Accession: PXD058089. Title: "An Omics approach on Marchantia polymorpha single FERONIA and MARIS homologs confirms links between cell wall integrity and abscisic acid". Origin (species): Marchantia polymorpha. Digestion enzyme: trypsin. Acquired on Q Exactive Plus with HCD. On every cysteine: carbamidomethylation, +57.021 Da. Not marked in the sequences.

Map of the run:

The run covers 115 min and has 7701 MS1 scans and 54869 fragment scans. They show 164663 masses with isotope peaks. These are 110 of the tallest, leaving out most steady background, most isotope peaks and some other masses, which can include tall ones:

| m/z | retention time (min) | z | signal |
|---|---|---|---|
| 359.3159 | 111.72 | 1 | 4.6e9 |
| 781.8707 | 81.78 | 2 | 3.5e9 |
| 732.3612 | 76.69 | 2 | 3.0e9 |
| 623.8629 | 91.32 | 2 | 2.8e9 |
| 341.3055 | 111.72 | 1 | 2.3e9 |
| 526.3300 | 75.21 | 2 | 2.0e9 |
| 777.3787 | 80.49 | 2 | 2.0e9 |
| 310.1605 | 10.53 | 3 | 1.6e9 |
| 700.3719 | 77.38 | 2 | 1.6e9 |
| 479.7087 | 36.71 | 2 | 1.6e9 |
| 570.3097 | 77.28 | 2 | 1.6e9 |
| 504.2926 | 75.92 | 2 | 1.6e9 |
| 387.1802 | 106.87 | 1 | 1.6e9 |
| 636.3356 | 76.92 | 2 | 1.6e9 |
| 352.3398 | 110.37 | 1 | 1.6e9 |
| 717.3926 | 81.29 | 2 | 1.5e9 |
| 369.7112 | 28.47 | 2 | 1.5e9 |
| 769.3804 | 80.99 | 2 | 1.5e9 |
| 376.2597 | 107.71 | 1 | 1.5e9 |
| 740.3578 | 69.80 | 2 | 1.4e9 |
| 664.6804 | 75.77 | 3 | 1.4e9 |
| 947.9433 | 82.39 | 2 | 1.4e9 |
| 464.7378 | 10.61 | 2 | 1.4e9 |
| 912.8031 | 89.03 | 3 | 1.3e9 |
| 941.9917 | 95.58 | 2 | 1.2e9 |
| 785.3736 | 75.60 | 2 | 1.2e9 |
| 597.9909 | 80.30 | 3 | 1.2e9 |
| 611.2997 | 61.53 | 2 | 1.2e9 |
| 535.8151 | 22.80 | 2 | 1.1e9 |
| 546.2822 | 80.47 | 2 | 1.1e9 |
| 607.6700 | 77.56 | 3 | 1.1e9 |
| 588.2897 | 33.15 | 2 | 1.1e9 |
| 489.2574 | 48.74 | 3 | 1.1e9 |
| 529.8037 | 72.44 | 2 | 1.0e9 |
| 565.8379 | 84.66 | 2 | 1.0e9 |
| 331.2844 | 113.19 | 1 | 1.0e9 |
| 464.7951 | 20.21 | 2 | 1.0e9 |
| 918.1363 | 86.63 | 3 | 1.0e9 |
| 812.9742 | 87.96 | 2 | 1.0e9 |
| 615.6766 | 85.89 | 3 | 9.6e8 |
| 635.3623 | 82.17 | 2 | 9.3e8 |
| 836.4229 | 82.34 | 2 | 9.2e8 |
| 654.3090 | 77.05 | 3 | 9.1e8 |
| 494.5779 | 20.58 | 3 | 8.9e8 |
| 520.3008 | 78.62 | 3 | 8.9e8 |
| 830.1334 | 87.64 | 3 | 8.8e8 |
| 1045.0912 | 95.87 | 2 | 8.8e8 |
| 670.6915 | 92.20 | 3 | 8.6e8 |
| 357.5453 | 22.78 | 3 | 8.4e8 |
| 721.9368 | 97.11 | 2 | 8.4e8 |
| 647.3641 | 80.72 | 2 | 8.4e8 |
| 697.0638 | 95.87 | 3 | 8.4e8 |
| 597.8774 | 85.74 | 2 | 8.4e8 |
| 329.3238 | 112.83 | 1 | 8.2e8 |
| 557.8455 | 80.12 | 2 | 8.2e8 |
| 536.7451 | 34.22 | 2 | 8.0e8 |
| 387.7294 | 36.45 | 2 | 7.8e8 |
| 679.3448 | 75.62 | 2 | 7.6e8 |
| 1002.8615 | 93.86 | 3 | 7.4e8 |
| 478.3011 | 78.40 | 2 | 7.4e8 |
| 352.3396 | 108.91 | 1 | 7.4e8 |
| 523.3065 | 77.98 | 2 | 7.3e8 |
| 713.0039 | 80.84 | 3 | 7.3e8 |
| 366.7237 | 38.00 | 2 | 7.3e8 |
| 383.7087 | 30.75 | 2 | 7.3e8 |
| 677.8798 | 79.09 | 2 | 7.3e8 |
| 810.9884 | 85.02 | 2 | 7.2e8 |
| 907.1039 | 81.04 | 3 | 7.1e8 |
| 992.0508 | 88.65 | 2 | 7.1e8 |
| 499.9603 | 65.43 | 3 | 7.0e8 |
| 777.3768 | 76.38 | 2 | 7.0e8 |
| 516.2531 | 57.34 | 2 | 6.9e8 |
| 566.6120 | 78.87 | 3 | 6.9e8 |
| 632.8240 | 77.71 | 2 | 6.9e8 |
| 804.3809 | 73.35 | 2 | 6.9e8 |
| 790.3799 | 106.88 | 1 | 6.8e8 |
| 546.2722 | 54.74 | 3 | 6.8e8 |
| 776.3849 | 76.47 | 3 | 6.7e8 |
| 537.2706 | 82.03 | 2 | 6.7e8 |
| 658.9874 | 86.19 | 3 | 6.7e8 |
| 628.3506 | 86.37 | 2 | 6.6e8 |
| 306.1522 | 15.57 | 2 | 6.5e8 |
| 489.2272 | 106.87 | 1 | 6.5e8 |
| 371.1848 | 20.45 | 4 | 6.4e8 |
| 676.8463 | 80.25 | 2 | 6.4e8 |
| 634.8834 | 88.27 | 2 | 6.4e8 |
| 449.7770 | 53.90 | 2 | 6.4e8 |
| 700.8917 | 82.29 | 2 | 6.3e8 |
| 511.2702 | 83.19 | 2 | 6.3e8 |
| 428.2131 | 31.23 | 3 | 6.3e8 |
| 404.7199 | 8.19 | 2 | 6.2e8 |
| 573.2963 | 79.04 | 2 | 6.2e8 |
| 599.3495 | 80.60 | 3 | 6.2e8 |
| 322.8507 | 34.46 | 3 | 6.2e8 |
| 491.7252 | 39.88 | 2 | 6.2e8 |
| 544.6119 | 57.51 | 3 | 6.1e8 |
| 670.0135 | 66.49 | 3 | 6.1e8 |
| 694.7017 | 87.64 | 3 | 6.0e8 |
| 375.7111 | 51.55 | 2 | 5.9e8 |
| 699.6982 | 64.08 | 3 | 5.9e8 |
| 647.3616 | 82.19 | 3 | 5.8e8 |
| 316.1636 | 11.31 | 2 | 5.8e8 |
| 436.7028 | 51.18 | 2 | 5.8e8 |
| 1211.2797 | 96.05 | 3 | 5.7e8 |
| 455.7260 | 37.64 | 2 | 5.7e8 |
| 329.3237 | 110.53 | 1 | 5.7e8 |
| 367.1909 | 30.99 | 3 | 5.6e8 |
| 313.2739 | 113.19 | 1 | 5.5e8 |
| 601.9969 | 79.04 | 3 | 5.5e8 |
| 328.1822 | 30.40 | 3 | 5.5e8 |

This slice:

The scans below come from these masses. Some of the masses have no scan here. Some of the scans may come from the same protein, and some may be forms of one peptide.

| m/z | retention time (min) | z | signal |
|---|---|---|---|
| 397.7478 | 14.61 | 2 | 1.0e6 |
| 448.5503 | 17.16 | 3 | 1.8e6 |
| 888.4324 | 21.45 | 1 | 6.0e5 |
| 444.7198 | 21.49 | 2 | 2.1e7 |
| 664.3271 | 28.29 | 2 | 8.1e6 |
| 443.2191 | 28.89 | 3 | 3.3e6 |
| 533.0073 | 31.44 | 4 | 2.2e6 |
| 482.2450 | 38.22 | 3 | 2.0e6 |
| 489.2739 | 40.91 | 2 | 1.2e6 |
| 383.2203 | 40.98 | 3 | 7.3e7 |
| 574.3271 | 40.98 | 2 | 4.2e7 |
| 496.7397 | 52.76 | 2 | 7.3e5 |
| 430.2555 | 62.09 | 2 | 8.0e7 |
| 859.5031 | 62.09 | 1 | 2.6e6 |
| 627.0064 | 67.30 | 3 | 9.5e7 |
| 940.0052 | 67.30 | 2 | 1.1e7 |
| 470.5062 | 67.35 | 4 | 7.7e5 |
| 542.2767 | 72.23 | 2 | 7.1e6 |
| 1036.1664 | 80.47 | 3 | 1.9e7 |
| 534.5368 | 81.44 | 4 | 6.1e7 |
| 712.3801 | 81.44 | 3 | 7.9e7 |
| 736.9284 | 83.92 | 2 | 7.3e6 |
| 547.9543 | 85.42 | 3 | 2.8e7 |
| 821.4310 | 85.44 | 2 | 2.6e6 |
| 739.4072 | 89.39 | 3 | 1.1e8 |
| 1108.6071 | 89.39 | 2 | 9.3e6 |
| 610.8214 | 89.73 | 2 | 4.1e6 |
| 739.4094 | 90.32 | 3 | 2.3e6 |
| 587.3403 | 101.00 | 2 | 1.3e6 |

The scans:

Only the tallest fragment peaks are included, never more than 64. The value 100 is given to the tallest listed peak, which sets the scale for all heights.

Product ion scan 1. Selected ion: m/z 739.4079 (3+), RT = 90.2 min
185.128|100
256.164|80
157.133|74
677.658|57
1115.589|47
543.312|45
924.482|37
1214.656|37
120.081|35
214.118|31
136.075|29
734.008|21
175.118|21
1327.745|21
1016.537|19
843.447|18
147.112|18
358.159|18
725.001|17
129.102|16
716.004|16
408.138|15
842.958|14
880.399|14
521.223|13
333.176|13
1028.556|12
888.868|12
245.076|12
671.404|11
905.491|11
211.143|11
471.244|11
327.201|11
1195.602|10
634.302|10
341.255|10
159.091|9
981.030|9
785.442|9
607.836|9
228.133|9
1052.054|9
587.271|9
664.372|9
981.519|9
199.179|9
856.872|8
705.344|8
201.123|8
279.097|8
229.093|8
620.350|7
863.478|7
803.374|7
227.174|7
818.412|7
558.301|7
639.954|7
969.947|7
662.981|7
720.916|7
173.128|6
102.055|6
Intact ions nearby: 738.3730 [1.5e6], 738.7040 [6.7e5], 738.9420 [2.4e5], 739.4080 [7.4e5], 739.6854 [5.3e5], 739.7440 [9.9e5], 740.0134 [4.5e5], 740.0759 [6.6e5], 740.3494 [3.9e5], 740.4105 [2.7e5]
Annotated peaks: 147.112 y1, 333.176 y3, 543.312 y5, 671.404 y6, 1028.556 y9, 1115.589 y10, 558.301 y10++, 1214.656 y11, 607.836 y11++, 1327.745 y12, 664.372 y12++, 720.916 y13++, 785.442 y14++, 842.958 y15++, 924.482 y16++, 981.030 y17++, 1016.537 y18++, 1052.054 y19++, 185.128 b2, 256.164 b3, 129.102 y1-H2O, 327.201 y6-H2O++, 157.133 a2, 199.179 internal LL-CO, 211.143 internal PL, 227.174 internal LL, 245.076 internal DE, 279.097 internal YD, 358.159 internal DEL, 408.138 internal YDE, 471.244 internal DELL, 521.223 internal LYDE, 102.055 immonium E, 136.075 immonium Y
Sequences that fit:
#1 IAALYDELLVSDELKPLGEK	99%

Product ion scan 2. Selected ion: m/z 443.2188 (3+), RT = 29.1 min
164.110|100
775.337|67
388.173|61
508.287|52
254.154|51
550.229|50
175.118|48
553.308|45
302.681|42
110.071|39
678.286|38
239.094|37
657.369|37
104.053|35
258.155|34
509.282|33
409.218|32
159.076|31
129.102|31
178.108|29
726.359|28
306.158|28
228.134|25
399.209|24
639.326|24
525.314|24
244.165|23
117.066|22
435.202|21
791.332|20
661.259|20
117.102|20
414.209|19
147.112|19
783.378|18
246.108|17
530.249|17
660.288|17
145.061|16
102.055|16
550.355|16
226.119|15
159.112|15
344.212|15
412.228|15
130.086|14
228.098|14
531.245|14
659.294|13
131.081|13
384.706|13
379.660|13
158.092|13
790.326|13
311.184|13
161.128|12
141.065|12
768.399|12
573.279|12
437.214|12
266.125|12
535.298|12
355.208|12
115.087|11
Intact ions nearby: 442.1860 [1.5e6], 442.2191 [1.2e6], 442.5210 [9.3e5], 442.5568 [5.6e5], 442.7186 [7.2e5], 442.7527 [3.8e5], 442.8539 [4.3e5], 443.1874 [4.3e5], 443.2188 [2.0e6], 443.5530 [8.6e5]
Annotated peaks: 175.118 y1, 306.158 y2, 435.202 y3, 550.229 y4, 678.286 y5, 775.337 y6, 388.173 y6++, 258.155 b2, 355.208 b3, 178.108 b3++, 553.308 b5, 158.092 y1-NH3, 661.259 y5-NH3, 379.660 y6-NH3++, 535.298 b5-H2O, 525.314 a5, 437.214 p-H2O+++, 102.055 immonium E, 104.053 immonium M
Sequences that fit:
#1 RTPPTPQDEMR	99%

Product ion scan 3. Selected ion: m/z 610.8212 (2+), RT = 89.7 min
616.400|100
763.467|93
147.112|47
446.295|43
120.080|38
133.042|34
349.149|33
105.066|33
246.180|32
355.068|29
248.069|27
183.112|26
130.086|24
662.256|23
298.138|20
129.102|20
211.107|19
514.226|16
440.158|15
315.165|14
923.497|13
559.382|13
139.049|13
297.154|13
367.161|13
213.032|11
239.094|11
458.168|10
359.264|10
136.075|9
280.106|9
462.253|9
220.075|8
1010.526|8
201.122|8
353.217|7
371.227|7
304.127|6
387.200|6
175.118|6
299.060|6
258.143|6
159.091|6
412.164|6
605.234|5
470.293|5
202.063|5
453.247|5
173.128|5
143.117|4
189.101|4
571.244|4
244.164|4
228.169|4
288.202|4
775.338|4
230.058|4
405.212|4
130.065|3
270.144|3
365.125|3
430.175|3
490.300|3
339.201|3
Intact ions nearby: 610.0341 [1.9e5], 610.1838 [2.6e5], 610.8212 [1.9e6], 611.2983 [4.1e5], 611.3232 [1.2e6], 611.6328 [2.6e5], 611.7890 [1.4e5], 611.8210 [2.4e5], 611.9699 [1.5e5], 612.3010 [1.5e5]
Annotated peaks: 147.112 y1, 246.180 y2, 359.264 y3, 446.295 y4, 559.382 y5, 616.400 y6, 763.467 y7, 923.497 y8, 462.253 y8++, 1010.526 y9, 211.107 b2, 298.138 b3, 458.168 b4, 605.234 b5, 662.256 b6, 775.338 b7, 129.102 y1-H2O, 130.086 y1-NH3, 228.169 y2-H2O, 453.247 y8-H2O++, 440.158 b4-H2O, 183.112 a2, 270.144 a3, 430.175 a4, 173.128 internal LS-CO, 201.122 internal LS, 220.075 internal SC-CO, 230.058 internal SC-H2O, 248.069 internal SC, 258.143 internal GLS, 365.125 internal CFG, 371.227 internal GLSL, 405.212 internal FGLS, 120.080 immonium F, 133.042 immonium C(cam)
Sequences that fit:
#1 [Gln->pyro-Glu]-QVSCFGLSLVK	99%

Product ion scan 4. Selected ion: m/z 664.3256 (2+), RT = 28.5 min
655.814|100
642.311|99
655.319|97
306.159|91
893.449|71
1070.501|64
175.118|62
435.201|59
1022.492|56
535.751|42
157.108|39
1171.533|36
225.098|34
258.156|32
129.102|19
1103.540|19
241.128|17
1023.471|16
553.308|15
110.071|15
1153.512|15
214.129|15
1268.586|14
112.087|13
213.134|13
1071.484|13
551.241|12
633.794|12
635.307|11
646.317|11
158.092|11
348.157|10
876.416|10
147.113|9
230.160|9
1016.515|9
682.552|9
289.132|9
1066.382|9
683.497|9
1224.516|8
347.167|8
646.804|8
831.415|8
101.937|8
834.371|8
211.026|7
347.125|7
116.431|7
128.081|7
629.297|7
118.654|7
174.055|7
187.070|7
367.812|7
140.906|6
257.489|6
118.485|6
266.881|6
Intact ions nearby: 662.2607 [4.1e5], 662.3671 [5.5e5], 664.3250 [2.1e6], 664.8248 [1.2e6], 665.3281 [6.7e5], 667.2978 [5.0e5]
The same neutral mass as scan 2, at another charge. Recurring here: that scan's b2, b5, y1, y2 and y3.
Annotated peaks: 175.118 y1, 306.159 y2, 435.201 y3, 1070.501 y9, 535.751 y9++, 1171.533 y10, 258.156 b2, 553.308 b5, 893.449 b8, 1022.492 b9, 1153.512 b10, 157.108 y1-H2O, 158.092 y1-NH3, 289.132 y2-NH3, 241.128 b2-NH3, 876.416 b8-NH3, 230.160 a2, 655.319 p-H2O++, 655.814 p-NH3++, 112.087 immonium R-NH3
Sequences that fit:
#1 RTPPTPQDEMR	99%

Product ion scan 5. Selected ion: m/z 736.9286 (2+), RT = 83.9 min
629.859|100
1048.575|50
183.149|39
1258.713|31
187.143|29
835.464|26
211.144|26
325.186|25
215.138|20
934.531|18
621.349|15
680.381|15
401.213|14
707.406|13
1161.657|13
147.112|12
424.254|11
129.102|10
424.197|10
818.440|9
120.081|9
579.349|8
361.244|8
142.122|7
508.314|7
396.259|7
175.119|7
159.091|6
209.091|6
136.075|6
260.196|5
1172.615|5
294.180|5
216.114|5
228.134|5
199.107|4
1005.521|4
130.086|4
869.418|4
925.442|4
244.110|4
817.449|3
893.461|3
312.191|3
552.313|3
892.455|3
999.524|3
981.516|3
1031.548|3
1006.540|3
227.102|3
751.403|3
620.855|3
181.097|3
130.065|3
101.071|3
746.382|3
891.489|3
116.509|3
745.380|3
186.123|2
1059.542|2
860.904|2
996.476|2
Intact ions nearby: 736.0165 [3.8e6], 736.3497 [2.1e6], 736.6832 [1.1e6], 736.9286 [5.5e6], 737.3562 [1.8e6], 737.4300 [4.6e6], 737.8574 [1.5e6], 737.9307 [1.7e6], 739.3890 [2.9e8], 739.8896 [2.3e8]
Annotated peaks: 147.112 y1, 260.196 y2, 361.244 y3, 508.314 y4, 579.349 y5, 707.406 y6, 835.464 y7, 934.531 y8, 1048.575 y9, 1161.657 y10, 1258.713 y11, 629.859 y11++, 680.381 y12++, 215.138 b2, 312.191 b3, 129.102 y1-H2O, 130.086 y1-NH3, 817.449 y7-H2O, 818.440 y7-NH3, 1031.548 y9-NH3, 620.855 y11-H2O++, 294.180 b3-H2O, 187.143 a2, 181.097 internal TP-H2O, 183.149 internal PL-CO, 199.107 internal TP, 211.144 internal PL, 228.134 internal LN, 325.186 internal PLN, 424.254 internal PLNV, 552.313 internal PLNVQ, 101.071 immonium Q, 120.081 immonium F
Sequences that fit:
#1 ITPLNVQQAFTLK	99%

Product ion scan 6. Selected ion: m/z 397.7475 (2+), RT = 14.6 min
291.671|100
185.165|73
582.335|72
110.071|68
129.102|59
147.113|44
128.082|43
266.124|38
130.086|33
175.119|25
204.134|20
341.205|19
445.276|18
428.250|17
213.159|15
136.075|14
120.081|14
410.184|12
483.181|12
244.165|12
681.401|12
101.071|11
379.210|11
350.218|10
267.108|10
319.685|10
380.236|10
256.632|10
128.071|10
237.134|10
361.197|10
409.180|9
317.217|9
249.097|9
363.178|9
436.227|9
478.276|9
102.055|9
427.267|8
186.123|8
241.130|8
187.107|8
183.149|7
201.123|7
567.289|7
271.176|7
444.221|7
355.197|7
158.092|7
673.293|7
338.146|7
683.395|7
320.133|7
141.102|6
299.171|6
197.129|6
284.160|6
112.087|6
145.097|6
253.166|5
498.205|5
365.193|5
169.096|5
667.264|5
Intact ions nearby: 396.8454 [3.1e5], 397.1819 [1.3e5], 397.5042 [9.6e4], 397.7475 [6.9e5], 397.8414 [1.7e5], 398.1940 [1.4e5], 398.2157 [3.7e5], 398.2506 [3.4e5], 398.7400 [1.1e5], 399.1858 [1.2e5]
Annotated peaks: 147.113 y1, 204.134 y2, 317.217 y3, 445.276 y4, 582.335 y5, 291.671 y5++, 681.401 y6, 341.205 y6++, 213.159 b2, 350.218 b3, 478.276 b4, 129.102 y1-H2O, 130.086 y1-NH3, 186.123 y2-H2O, 187.107 y2-NH3, 427.267 y4-H2O, 428.250 y4-NH3, 185.165 a2, 237.134 internal VH, 266.124 internal HQ, 299.171 internal QLG, 365.193 internal VHQ, 379.210 internal HQL, 436.227 internal HQLG, 101.071 immonium Q, 110.071 immonium H
Sequences that fit:
#1 LVHQLGK	99%

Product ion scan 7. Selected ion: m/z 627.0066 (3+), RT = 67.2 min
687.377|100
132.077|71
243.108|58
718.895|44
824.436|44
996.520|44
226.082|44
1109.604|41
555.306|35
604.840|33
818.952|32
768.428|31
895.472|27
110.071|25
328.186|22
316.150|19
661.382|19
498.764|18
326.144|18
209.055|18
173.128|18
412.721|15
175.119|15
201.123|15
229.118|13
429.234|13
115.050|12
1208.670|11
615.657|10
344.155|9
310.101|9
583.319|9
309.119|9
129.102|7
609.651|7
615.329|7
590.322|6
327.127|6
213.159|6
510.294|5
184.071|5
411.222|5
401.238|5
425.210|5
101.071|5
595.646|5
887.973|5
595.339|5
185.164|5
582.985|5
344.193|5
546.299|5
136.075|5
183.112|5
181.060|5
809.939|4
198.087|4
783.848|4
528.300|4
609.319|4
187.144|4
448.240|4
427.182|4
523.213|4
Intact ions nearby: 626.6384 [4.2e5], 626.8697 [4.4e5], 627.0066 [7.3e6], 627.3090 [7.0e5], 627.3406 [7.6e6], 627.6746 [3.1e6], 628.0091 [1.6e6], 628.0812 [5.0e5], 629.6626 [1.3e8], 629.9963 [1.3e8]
Annotated peaks: 175.119 y1, 590.322 y5, 687.377 y6, 344.193 y6++, 824.436 y7, 412.721 y7++, 895.472 y8, 448.240 y8++, 996.520 y9, 498.764 y9++, 1109.604 y10, 555.306 y10++, 1208.670 y11, 604.840 y11++, 661.382 y12++, 718.895 y13++, 768.428 y14++, 818.952 y15++, 243.108 b2, 344.155 b3, 546.299 y10-H2O++, 226.082 b2-NH3, 326.144 b3-H2O, 327.127 b3-NH3, 425.210 b4-H2O, 173.128 internal TV-CO, 183.112 internal TV-H2O, 185.164 internal LV-CO, 201.123 internal TV, 213.159 internal LV, 229.118 internal DL, 316.150 internal TVD, 328.186 internal VDL, 429.234 internal TVDL, 101.071 immonium Q, 110.071 immonium H
Sequences that fit:
#1 NQTVDLVLTAHPTQSVR	99%

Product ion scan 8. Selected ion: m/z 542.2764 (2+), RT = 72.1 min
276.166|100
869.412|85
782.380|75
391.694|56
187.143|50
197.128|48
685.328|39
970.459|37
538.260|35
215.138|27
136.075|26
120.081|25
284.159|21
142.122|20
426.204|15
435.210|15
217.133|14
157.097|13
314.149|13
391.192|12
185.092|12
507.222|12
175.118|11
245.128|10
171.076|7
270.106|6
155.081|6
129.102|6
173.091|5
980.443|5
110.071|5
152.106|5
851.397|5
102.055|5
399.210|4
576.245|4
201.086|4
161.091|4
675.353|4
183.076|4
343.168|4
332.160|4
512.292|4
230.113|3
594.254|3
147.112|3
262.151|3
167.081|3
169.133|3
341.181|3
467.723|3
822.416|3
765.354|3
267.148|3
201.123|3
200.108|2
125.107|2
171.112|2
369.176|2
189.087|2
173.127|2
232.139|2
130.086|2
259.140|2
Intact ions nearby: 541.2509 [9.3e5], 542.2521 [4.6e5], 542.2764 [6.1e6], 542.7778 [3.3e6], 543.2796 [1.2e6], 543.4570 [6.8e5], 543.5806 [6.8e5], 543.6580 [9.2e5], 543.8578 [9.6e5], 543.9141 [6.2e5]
Annotated peaks: 175.118 y1, 276.166 y2, 391.192 y3, 538.260 y4, 685.328 y5, 343.168 y5++, 782.380 y6, 391.694 y6++, 869.412 y7, 435.210 y7++, 970.459 y8, 215.138 b2, 259.140 y2-NH3, 765.354 y6-NH3, 851.397 y7-H2O, 426.204 y7-H2O++, 197.128 b2-H2O, 284.159 b3-H2O, 675.353 b6-H2O, 187.143 a2, 157.097 internal SP-CO, 161.091 internal TS-CO, 167.081 internal SP-H2O, 171.076 internal TS-H2O, 185.092 internal SP, 189.087 internal TS, 217.133 internal PF-CO, 245.128 internal PF, 314.149 internal SPF-H2O, 332.160 internal SPF, 507.222 internal PFFD, 120.081 immonium F
Sequences that fit:
#1 ITSPFFDTR	99%

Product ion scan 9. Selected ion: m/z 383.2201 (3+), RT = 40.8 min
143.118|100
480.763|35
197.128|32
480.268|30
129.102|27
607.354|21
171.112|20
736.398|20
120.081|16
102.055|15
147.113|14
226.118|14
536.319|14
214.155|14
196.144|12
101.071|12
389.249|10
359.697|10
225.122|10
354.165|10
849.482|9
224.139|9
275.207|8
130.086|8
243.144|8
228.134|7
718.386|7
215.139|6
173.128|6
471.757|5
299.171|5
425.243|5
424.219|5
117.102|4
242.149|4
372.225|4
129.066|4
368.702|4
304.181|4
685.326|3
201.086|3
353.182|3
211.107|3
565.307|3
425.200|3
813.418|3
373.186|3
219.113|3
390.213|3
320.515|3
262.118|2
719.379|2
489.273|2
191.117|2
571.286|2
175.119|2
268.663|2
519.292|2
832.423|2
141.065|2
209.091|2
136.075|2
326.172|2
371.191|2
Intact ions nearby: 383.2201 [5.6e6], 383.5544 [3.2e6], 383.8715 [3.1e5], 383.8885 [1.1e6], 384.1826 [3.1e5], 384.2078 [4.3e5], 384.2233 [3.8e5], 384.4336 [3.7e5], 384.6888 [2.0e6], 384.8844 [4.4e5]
Annotated peaks: 147.113 y1, 275.207 y2, 389.249 y3, 536.319 y4, 268.663 y4++, 607.354 y5, 304.181 y5++, 736.398 y6, 368.702 y6++, 849.482 y7, 425.243 y7++, 489.273 y8++, 171.112 b2, 299.171 b3, 129.102 y1-H2O, 130.086 y1-NH3, 372.225 y3-NH3, 519.292 y4-NH3, 718.386 y6-H2O, 359.697 y6-H2O++, 480.268 y8-H2O++, 480.763 y8-NH3++, 143.118 a2, 191.117 internal AF-CO, 201.086 internal EA, 214.155 internal QL-CO, 219.113 internal AF, 228.134 internal VQ, 242.149 internal QL, 243.144 internal NK, 262.118 internal FN, 353.182 internal QLE-H2O, 371.191 internal QLE, 390.213 internal FNK, 101.071 immonium Q, 102.055 immonium E, 120.081 immonium F
Sequences that fit:
#1 AVQLEAFNKK	99%

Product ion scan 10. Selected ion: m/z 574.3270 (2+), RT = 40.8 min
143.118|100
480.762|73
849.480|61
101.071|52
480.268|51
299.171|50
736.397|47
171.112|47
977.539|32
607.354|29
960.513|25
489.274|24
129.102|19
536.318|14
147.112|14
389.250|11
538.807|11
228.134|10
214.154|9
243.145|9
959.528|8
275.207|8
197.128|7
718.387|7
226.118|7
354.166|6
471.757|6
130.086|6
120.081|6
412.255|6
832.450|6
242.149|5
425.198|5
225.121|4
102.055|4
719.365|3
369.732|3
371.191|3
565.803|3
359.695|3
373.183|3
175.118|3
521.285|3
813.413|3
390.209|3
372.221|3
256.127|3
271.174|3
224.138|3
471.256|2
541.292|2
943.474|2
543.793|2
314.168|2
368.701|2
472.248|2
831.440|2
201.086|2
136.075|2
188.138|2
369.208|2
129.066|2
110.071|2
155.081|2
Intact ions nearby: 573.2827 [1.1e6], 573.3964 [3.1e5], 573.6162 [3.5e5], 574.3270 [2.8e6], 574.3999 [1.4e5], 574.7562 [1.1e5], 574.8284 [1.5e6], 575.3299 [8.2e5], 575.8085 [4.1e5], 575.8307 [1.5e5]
The same neutral mass as scan 9, in a different charge state and at about the same time. Recurring here: scan 9's y2, y3, y4, y5, y6, y6++, y7 and y8++.
Annotated peaks: 147.112 y1, 275.207 y2, 389.250 y3, 536.318 y4, 607.354 y5, 736.397 y6, 368.701 y6++, 849.480 y7, 977.539 y8, 489.274 y8++, 538.807 y9++, 171.112 b2, 299.171 b3, 412.255 b4, 541.292 b5, 129.102 y1-H2O, 130.086 y1-NH3, 372.221 y3-NH3, 718.387 y6-H2O, 719.365 y6-NH3, 359.695 y6-H2O++, 832.450 y7-NH3, 959.528 y8-H2O, 960.513 y8-NH3, 480.268 y8-H2O++, 480.762 y8-NH3++, 143.118 a2, 271.174 a3, 201.086 internal EA, 214.154 internal QL-CO, 228.134 internal VQ, 242.149 internal QL, 243.145 internal NK, 314.168 internal LEA, 371.191 internal QLE, 390.209 internal FNK, 101.071 immonium Q, 102.055 immonium E, 120.081 immonium F
Sequences that fit:
#1 AVQLEAFNKK	99%

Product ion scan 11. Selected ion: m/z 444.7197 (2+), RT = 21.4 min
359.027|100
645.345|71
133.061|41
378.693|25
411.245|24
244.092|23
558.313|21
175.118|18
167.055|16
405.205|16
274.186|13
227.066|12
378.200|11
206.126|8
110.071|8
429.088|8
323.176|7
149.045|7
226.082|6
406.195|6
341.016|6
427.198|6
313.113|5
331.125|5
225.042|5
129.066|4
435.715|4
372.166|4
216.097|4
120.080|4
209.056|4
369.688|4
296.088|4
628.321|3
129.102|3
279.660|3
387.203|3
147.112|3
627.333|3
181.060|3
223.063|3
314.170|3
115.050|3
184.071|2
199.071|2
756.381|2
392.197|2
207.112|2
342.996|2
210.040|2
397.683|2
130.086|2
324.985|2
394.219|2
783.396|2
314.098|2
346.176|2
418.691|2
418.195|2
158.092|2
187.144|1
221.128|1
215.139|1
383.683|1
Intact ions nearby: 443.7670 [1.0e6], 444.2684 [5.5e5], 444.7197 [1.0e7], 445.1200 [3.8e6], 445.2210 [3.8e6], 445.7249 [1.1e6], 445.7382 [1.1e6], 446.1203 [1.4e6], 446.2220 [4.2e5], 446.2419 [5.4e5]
Annotated peaks: 175.118 y1, 274.186 y2, 411.245 y3, 558.313 y4, 279.660 y4++, 645.345 y5, 323.176 y5++, 387.203 y6++, 244.092 b2, 331.125 b3, 158.092 y1-NH3, 394.219 y3-NH3, 627.333 y5-H2O, 628.321 y5-NH3, 314.170 y5-H2O++, 756.381 y6-NH3, 378.200 y6-H2O++, 378.693 y6-NH3++, 226.082 b2-H2O, 227.066 b2-NH3, 313.113 b3-H2O, 314.098 b3-NH3, 216.097 a2, 435.715 p-H2O++, 372.166 internal SFH, 110.071 immonium H, 120.080 immonium F
Sequences that fit:
#1 DQSFHVR	99%

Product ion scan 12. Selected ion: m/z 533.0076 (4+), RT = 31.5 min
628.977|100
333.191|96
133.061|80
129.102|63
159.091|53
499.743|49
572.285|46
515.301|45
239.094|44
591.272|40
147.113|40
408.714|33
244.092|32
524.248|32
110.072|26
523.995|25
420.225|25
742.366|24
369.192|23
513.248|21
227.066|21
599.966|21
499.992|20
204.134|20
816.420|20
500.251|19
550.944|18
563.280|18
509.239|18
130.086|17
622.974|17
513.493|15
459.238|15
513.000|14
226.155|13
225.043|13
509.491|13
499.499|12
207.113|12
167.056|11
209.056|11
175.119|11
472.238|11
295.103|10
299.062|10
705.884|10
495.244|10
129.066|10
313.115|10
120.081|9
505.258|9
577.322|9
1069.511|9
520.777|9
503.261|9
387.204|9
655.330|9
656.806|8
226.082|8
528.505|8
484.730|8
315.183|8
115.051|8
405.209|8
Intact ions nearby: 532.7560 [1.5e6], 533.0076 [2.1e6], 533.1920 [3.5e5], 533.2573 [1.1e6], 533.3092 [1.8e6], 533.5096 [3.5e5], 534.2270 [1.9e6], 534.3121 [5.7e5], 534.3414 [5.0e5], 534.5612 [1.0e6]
Annotated peaks: 147.113 y1, 204.134 y2, 405.209 y4, 591.272 y6, 816.420 y8, 408.714 y8++, 459.238 y9++, 572.285 y11++, 472.238 y13+++, 505.258 y14+++, 550.944 y15+++, 599.966 y16+++, 628.977 y17+++, 244.092 b2, 513.248 b13+++, 129.102 y1-H2O, 130.086 y1-NH3, 563.280 y11-H2O++, 226.082 b2-H2O, 227.066 b2-NH3, 313.115 b3-H2O, 528.505 p-NH3++++, 110.072 immonium H, 120.081 immonium F
Sequences that fit:
#1 DQSFHVRDPETPKGENSGK via the M+1 peak	99%

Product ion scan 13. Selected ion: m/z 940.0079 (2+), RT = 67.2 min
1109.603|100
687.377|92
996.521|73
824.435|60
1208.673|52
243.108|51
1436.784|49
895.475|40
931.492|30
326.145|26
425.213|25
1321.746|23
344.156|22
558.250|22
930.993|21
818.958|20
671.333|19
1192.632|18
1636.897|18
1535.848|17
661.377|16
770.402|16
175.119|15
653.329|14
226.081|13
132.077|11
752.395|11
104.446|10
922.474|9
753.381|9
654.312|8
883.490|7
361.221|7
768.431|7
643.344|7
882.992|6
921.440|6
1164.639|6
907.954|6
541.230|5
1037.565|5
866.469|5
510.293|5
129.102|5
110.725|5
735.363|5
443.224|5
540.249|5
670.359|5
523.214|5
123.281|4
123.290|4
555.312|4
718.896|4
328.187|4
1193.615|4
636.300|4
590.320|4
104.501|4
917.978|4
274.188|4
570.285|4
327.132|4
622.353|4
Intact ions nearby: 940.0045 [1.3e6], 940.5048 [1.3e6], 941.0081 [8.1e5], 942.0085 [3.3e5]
Same neutral mass as scan 7, in a different charge state and at about the same time. The peaks in common include that scan's y9, y10, y10++, y11, y12++, y13++, y14++ and y15++.
Annotated peaks: 175.119 y1, 274.188 y2, 361.221 y3, 590.320 y5, 687.377 y6, 824.435 y7, 895.475 y8, 996.521 y9, 1109.603 y10, 555.312 y10++, 1208.673 y11, 1321.746 y12, 661.377 y12++, 1436.784 y13, 718.896 y13++, 1535.848 y14, 768.431 y14++, 1636.897 y15, 818.958 y15++, 882.992 y16++, 243.108 b2, 344.156 b3, 443.224 b4, 558.250 b5, 671.333 b6, 770.402 b7, 883.490 b8, 1192.632 b11, 670.359 y6-NH3, 226.081 b2-NH3, 326.145 b3-H2O, 327.132 b3-NH3, 425.213 b4-H2O, 541.230 b5-NH3, 653.329 b6-H2O, 654.312 b6-NH3, 752.395 b7-H2O, 753.381 b7-NH3, 866.469 b8-NH3, 1037.565 b10-H2O, 643.344 a6, 1164.639 a11, 930.993 p-H2O++, 931.492 p-NH3++, 328.187 internal VDL
Sequences that fit:
#1 NQTVDLVLTAHPTQSVR	99%

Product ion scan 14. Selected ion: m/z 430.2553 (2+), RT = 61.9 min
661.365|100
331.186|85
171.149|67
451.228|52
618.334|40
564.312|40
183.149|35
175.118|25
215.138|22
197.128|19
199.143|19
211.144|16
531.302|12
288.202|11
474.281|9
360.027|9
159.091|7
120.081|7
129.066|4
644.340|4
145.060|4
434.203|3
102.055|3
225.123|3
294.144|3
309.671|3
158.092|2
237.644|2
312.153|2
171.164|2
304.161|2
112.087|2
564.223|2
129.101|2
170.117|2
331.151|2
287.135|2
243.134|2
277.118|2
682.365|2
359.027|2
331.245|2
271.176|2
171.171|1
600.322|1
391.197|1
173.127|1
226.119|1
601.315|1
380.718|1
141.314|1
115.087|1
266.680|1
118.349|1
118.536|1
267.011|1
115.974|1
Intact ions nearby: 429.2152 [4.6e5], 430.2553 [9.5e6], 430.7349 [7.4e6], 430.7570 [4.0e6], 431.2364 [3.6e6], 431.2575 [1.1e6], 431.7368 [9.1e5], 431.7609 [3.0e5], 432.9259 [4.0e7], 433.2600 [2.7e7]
Annotated peaks: 175.118 y1, 304.161 y2, 451.228 y3, 564.312 y4, 661.365 y5, 331.186 y5++, 380.718 y6++, 199.143 b2, 158.092 y1-NH3, 287.135 y2-NH3, 434.203 y3-NH3, 644.340 y5-NH3, 171.149 a2, 183.149 internal PL-CO, 197.128 internal VP, 211.144 internal PL, 277.118 internal FE, 102.055 immonium E, 112.087 immonium R-NH3, 120.081 immonium F
Sequences that fit:
#1 VVPLFER	99%

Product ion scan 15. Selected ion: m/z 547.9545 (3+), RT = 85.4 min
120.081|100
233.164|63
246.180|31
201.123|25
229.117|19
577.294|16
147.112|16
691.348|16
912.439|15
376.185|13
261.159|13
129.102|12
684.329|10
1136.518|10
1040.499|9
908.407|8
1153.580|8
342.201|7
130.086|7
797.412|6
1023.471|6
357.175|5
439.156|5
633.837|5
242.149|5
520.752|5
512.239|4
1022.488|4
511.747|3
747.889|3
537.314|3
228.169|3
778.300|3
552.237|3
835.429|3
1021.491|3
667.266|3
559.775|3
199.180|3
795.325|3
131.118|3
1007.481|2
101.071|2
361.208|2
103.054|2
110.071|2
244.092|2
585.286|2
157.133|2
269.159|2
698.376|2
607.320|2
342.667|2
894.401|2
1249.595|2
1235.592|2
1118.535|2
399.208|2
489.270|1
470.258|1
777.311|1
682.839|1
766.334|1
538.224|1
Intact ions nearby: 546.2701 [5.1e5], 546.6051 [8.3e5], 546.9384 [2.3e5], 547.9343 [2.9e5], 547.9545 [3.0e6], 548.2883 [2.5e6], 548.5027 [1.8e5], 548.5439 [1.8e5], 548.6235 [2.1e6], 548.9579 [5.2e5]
Annotated peaks: 147.112 y1, 246.180 y2, 361.208 y3, 684.329 y6, 342.667 y6++, 797.412 y7, 399.208 y7++, 912.439 y8, 1040.499 y9, 520.752 y9++, 1153.580 y10, 577.294 y10++, 633.837 y11++, 691.348 y12++, 747.889 y13++, 261.159 b2, 376.185 b3, 489.270 b4, 129.102 y1-H2O, 130.086 y1-NH3, 228.169 y2-H2O, 1022.488 y9-H2O, 1023.471 y9-NH3, 511.747 y9-H2O++, 512.239 y9-NH3++, 682.839 y12-NH3++, 233.164 a2, 201.123 internal LD-CO, 229.117 internal LD, 242.149 internal LQ, 244.092 internal QD, 342.201 internal LDI, 357.175 internal LQD, 439.156 internal HGED, 470.258 internal DILQ, 101.071 immonium Q, 110.071 immonium H, 120.081 immonium F
Sequences that fit:
#1 FLDILQDLHGEDVK	99%

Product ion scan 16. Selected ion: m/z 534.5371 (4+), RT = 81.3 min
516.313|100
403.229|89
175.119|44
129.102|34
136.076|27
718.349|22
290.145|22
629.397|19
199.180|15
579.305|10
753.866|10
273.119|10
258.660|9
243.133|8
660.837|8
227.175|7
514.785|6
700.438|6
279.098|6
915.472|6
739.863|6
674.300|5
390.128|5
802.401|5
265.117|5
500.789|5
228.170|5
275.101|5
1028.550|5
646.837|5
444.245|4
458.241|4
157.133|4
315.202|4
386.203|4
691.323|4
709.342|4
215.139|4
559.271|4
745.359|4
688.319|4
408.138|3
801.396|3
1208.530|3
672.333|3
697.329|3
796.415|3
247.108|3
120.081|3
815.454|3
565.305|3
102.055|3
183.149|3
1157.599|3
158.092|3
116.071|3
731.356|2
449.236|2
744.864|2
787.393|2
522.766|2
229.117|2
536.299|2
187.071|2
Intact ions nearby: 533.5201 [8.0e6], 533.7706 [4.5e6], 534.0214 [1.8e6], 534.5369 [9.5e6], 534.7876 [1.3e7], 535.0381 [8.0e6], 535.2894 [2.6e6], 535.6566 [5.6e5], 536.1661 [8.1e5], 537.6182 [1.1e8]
Annotated peaks: 175.119 y1, 290.145 y2, 403.229 y3, 516.313 y4, 258.660 y4++, 629.397 y5, 700.438 y6, 815.454 y7, 228.170 b2, 315.202 b3, 444.245 b4, 559.271 b5, 674.300 b6, 915.472 b8, 458.241 b8++, 514.785 b9++, 1157.599 b10, 579.305 b10++, 660.837 b11++, 718.349 b12++, 753.866 b13++, 158.092 y1-NH3, 273.119 y2-NH3, 386.203 y3-NH3, 449.236 b8-H2O++, 709.342 b12-H2O++, 744.864 b13-H2O++, 745.359 b13-NH3++, 187.071 internal DA, 199.180 internal LI-CO, 215.139 internal IE-CO, 227.175 internal LI, 229.117 internal LD, 243.133 internal IE, 279.098 internal YD, 390.128 internal EYD-H2O, 408.138 internal EYD, 102.055 immonium E, 136.076 immonium Y
Sequences that fit:
#1 KVSEDDKLIEYDALLLDR	99%

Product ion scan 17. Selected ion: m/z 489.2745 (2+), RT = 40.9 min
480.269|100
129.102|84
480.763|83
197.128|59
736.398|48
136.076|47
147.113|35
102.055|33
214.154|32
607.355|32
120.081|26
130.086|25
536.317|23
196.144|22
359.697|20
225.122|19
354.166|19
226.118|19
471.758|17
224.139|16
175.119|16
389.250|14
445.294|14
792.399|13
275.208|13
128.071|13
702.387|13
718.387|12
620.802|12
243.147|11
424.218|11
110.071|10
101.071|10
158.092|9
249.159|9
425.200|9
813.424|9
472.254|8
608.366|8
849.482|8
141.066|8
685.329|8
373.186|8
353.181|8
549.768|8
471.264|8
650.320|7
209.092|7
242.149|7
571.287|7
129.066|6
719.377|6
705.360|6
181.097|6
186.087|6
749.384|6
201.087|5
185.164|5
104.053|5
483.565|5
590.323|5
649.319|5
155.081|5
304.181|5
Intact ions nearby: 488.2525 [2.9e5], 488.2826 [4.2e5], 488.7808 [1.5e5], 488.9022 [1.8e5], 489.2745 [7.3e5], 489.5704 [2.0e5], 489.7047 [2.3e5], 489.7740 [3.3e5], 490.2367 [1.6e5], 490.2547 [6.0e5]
Relative to scan 9, this peptide measures about 170.10 Da lighter. The peaks in common include scan 9's y1, y2, y3, y4, y5, y5++, y6 and y7.
Annotated peaks: 147.113 y1, 275.208 y2, 389.250 y3, 536.317 y4, 607.355 y5, 304.181 y5++, 736.398 y6, 849.482 y7, 242.149 b2, 129.102 y1-H2O, 130.086 y1-NH3, 590.323 y5-NH3, 718.387 y6-H2O, 719.377 y6-NH3, 359.697 y6-H2O++, 224.139 b2-H2O, 225.122 b2-NH3, 353.181 b3-H2O, 354.166 b3-NH3, 424.218 b4-H2O, 425.200 b4-NH3, 571.287 b5-H2O, 685.329 b6-H2O, 813.424 b7-H2O, 101.071 a1, 214.154 a2, 480.269 p-H2O++, 480.763 p-NH3++, 201.087 internal EA, 243.147 internal NK, 102.055 immonium E, 120.081 immonium F
Sequences that fit:
#1 QLEAFNKK	99%

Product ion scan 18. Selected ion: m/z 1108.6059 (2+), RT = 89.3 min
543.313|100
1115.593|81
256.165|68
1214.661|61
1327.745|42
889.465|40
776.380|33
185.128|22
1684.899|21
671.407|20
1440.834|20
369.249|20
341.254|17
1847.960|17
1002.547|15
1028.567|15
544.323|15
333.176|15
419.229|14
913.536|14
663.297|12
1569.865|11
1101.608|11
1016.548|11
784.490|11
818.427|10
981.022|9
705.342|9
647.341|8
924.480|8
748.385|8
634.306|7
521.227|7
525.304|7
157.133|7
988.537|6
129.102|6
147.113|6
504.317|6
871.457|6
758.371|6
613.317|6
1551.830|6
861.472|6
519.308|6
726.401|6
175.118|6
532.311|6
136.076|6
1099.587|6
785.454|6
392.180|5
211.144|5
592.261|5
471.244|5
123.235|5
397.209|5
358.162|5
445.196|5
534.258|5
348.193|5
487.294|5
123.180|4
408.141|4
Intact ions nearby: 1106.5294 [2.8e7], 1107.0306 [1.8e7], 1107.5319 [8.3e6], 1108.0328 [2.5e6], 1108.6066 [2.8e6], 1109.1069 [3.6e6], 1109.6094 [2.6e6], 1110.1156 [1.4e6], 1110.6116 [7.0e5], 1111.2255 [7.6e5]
Same neutral mass as scan 1, in a different charge state. The peaks in common include scan 1's y6, y9, y10, y11, y12, y16++, y17++ and y18++.
Annotated peaks: 147.113 y1, 333.176 y3, 543.313 y5, 671.407 y6, 784.490 y7, 913.536 y8, 1028.567 y9, 1115.593 y10, 1214.661 y11, 1327.745 y12, 1440.834 y13, 1569.865 y14, 1684.899 y15, 1847.960 y16, 924.480 y16++, 981.022 y17++, 1016.548 y18++, 185.128 b2, 256.165 b3, 369.249 b4, 532.311 b5, 647.341 b6, 776.380 b7, 889.465 b8, 1002.547 b9, 1101.608 b10, 129.102 y1-H2O, 525.304 y5-H2O, 758.371 b7-H2O, 871.457 b8-H2O, 157.133 a2, 341.254 a4, 504.317 a5, 748.385 a7, 861.472 a8, 211.144 internal PL, 348.193 internal ALY, 358.162 internal DEL, 392.180 internal LYD, 397.209 internal PLGE, 408.141 internal YDE, 419.229 internal AALY, 471.244 internal DELL, 521.227 internal LYDE, 136.076 immonium Y
Sequences that fit:
#1 IAALYDELLVSDELKPLGEK	99%

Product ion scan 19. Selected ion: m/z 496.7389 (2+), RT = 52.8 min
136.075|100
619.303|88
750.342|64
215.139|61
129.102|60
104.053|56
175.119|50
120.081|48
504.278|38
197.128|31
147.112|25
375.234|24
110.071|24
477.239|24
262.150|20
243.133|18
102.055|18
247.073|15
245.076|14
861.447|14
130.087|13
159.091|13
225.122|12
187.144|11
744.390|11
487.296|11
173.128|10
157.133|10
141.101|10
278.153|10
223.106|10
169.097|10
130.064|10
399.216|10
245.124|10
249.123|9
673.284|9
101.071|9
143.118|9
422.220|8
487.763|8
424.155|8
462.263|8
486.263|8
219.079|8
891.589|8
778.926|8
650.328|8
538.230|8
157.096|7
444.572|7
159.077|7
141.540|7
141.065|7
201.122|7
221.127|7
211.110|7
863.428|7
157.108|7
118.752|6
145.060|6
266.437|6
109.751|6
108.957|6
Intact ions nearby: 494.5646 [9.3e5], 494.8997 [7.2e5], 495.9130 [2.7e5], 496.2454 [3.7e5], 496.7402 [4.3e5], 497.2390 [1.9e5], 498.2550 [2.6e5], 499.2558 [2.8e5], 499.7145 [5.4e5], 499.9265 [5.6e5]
Annotated peaks: 175.119 y1, 262.150 y2, 375.234 y3, 504.278 y4, 619.303 y5, 750.342 y6, 863.428 y7, 243.133 b2, 157.108 y1-H2O, 245.124 y2-NH3, 486.263 y4-H2O, 225.122 b2-H2O, 102.055 a1, 215.139 a2, 173.128 internal IS-CO, 201.122 internal IS, 219.079 internal MD-CO, 245.076 internal DE, 247.073 internal MD, 104.053 immonium M
Sequences that fit:
#1 ELMDEISR	99%

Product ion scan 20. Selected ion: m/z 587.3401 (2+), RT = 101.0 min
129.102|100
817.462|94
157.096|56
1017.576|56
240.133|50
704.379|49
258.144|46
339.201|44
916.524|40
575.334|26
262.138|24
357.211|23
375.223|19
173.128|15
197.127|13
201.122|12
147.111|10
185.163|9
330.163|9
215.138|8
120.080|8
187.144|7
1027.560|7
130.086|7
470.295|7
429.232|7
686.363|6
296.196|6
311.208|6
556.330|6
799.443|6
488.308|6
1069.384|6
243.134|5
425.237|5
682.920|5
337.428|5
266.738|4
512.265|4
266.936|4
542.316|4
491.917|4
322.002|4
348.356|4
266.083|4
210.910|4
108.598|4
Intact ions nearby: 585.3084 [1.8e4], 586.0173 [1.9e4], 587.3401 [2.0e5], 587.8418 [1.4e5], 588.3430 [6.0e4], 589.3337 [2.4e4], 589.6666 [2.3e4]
Annotated peaks: -
Sequences that fit: none found

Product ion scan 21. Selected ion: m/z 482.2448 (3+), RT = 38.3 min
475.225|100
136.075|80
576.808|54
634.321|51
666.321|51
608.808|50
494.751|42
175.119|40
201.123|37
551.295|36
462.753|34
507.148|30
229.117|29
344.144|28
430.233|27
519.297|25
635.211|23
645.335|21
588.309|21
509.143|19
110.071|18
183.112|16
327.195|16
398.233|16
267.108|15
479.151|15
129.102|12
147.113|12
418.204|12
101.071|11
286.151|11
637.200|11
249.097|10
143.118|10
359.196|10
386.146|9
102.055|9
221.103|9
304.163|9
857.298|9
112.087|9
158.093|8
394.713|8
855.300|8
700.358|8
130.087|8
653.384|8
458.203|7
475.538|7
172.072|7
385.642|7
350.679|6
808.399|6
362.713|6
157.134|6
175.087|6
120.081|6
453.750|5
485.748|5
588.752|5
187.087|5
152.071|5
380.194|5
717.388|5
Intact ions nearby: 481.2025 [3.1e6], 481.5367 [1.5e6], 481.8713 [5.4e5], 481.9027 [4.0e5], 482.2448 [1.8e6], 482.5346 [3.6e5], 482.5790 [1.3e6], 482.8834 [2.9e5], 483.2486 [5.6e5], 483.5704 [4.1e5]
Annotated peaks: 175.119 y1, 717.388 y6, 359.196 y6++, 394.713 y7++, 430.233 y8++, 494.751 y9++, 551.295 y10++, 608.808 y11++, 666.321 y12++, 229.117 b2, 344.144 b3, 158.093 y1-NH3, 653.384 y6-CH4SO, 700.358 y6-NH3, 327.195 y6-CH4SO++, 350.679 y6-NH3++, 362.713 y7-CH4SO++, 398.233 y8-CH4SO++, 462.753 y9-CH4SO++, 485.748 y9-H2O++, 519.297 y10-CH4SO++, 576.808 y11-CH4SO++, 634.321 y12-CH4SO++, 201.123 a2, 102.055 immonium E, 112.087 immonium R-NH3
Sequences that fit:
#1 LDDLEAAPAAM[Oxidation]RR	99%

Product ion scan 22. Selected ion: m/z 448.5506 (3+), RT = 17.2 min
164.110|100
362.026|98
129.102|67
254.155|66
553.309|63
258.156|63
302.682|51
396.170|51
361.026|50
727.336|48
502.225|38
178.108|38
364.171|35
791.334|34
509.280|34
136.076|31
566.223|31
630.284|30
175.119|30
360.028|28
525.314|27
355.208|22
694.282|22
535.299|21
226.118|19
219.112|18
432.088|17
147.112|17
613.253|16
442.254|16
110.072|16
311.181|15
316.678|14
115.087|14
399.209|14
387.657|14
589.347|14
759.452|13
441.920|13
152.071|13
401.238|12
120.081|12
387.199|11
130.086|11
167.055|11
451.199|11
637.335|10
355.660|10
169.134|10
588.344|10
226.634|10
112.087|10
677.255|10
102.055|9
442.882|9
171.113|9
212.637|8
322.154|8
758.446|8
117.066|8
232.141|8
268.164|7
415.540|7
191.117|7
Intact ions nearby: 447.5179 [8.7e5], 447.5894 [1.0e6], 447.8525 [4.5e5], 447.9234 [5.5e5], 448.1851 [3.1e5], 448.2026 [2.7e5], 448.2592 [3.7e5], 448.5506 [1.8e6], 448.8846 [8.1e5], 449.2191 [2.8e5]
Compared with scan 4, the neutral mass is about 15.99 Da heavier. Shared peaks include that scan's b2, b5 and y1. Shifted by that mass: that scan's y2 to 322.154, y3 to 451.199.
Annotated peaks: 175.119 y1, 322.154 y2, 451.199 y3, 566.223 y4, 694.282 y5, 791.334 y6, 396.170 y6++, 258.156 b2, 355.208 b3, 178.108 b3++, 226.634 b4++, 553.309 b5, 387.199 y3-CH4SO, 502.225 y4-CH4SO, 630.284 y5-CH4SO, 677.255 y5-NH3, 727.336 y6-CH4SO, 364.171 y6-CH4SO++, 387.657 y6-NH3++, 535.299 b5-H2O, 316.678 b6-H2O++, 525.314 a5, 102.055 immonium E, 112.087 immonium R-NH3
Sequences that fit:
#1 RTPPTPQDEM[Oxidation]R	99%

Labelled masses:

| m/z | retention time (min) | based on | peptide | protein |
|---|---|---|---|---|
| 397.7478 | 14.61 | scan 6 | LVHQLGK | phosphoenolpyruvate carboxylase (A0A176VE82) |
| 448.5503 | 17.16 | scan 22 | RTPPTPQDEM[Oxidation]R | phosphoenolpyruvate carboxylase (A0A176VE82) |
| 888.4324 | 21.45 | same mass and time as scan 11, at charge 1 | DQSFHVR | phosphoenolpyruvate carboxylase (A0A176VE82) |
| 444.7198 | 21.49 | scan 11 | DQSFHVR | phosphoenolpyruvate carboxylase (A0A176VE82) |
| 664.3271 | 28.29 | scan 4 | RTPPTPQDEMR | phosphoenolpyruvate carboxylase (A0A176VE82) |
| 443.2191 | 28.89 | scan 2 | RTPPTPQDEMR | phosphoenolpyruvate carboxylase (A0A176VE82) |
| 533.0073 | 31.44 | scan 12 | DQSFHVRDPETPKGENSGK via the M+1 peak | phosphoenolpyruvate carboxylase (A0A176VE82) |
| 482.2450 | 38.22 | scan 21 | LDDLEAAPAAM[Oxidation]RR | phosphoenolpyruvate carboxylase (A0A176VE82) |
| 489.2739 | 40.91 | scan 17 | QLEAFNKK | phosphoenolpyruvate carboxylase (A0A176VE82) |
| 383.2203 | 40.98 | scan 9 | AVQLEAFNKK | phosphoenolpyruvate carboxylase (A0A176VE82) |
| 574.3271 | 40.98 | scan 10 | AVQLEAFNKK | phosphoenolpyruvate carboxylase (A0A176VE82) |
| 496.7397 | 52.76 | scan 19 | ELMDEISR | phosphoenolpyruvate carboxylase (A0A176VE82) |
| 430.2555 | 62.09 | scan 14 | VVPLFER | phosphoenolpyruvate carboxylase (A0A176VE82) |
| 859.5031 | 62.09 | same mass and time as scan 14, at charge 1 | VVPLFER | phosphoenolpyruvate carboxylase (A0A176VE82) |
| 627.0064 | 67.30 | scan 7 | NQTVDLVLTAHPTQSVR | phosphoenolpyruvate carboxylase (A0A176VE82) |
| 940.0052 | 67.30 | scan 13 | NQTVDLVLTAHPTQSVR | phosphoenolpyruvate carboxylase (A0A176VE82) |
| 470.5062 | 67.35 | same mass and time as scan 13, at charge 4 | NQTVDLVLTAHPTQSVR | phosphoenolpyruvate carboxylase (A0A176VE82) |
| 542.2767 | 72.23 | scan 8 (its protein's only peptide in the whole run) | ITSPFFDTR | Trafficking protein particle complex subunit (A0AAF6BLF2) (rests on one peptide) |
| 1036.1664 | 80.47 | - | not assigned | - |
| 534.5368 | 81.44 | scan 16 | KVSEDDKLIEYDALLLDR | phosphoenolpyruvate carboxylase (A0A176VE82) |
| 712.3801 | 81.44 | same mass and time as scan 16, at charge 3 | KVSEDDKLIEYDALLLDR | phosphoenolpyruvate carboxylase (A0A176VE82) |
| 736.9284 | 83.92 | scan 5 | ITPLNVQQAFTLK | phosphoenolpyruvate carboxylase (A0A176VE82) |
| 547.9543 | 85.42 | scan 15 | FLDILQDLHGEDVK | phosphoenolpyruvate carboxylase (A0A176VE82) |
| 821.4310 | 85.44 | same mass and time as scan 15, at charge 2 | FLDILQDLHGEDVK | phosphoenolpyruvate carboxylase (A0A176VE82) |
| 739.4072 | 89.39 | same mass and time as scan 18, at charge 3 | IAALYDELLVSDELKPLGEK | phosphoenolpyruvate carboxylase (A0A176VE82) |
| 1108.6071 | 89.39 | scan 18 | IAALYDELLVSDELKPLGEK | phosphoenolpyruvate carboxylase (A0A176VE82) |
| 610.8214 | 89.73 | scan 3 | [Gln->pyro-Glu]-QVSCFGLSLVK | phosphoenolpyruvate carboxylase (A0A176VE82) |
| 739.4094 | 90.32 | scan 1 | IAALYDELLVSDELKPLGEK | phosphoenolpyruvate carboxylase (A0A176VE82) |
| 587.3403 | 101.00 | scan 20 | not assigned | - |

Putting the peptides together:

- Scans 1, 2, 3, 4, 5, 6, 7, 9, 10, 11, 12, 13, 14, 15, 16, 17, 18, 19, 21 and 22: 15 peptides of phosphoenolpyruvate carboxylase (AXG93_2442s1010, A0A176VE82). These scans cover residues 290-321, 415-421, 432-448, 497-507, 608-617, 706-716, 825-844, 979-986, 1104-1123, 1162-1174 and 1178-1196 of its 1279 residues.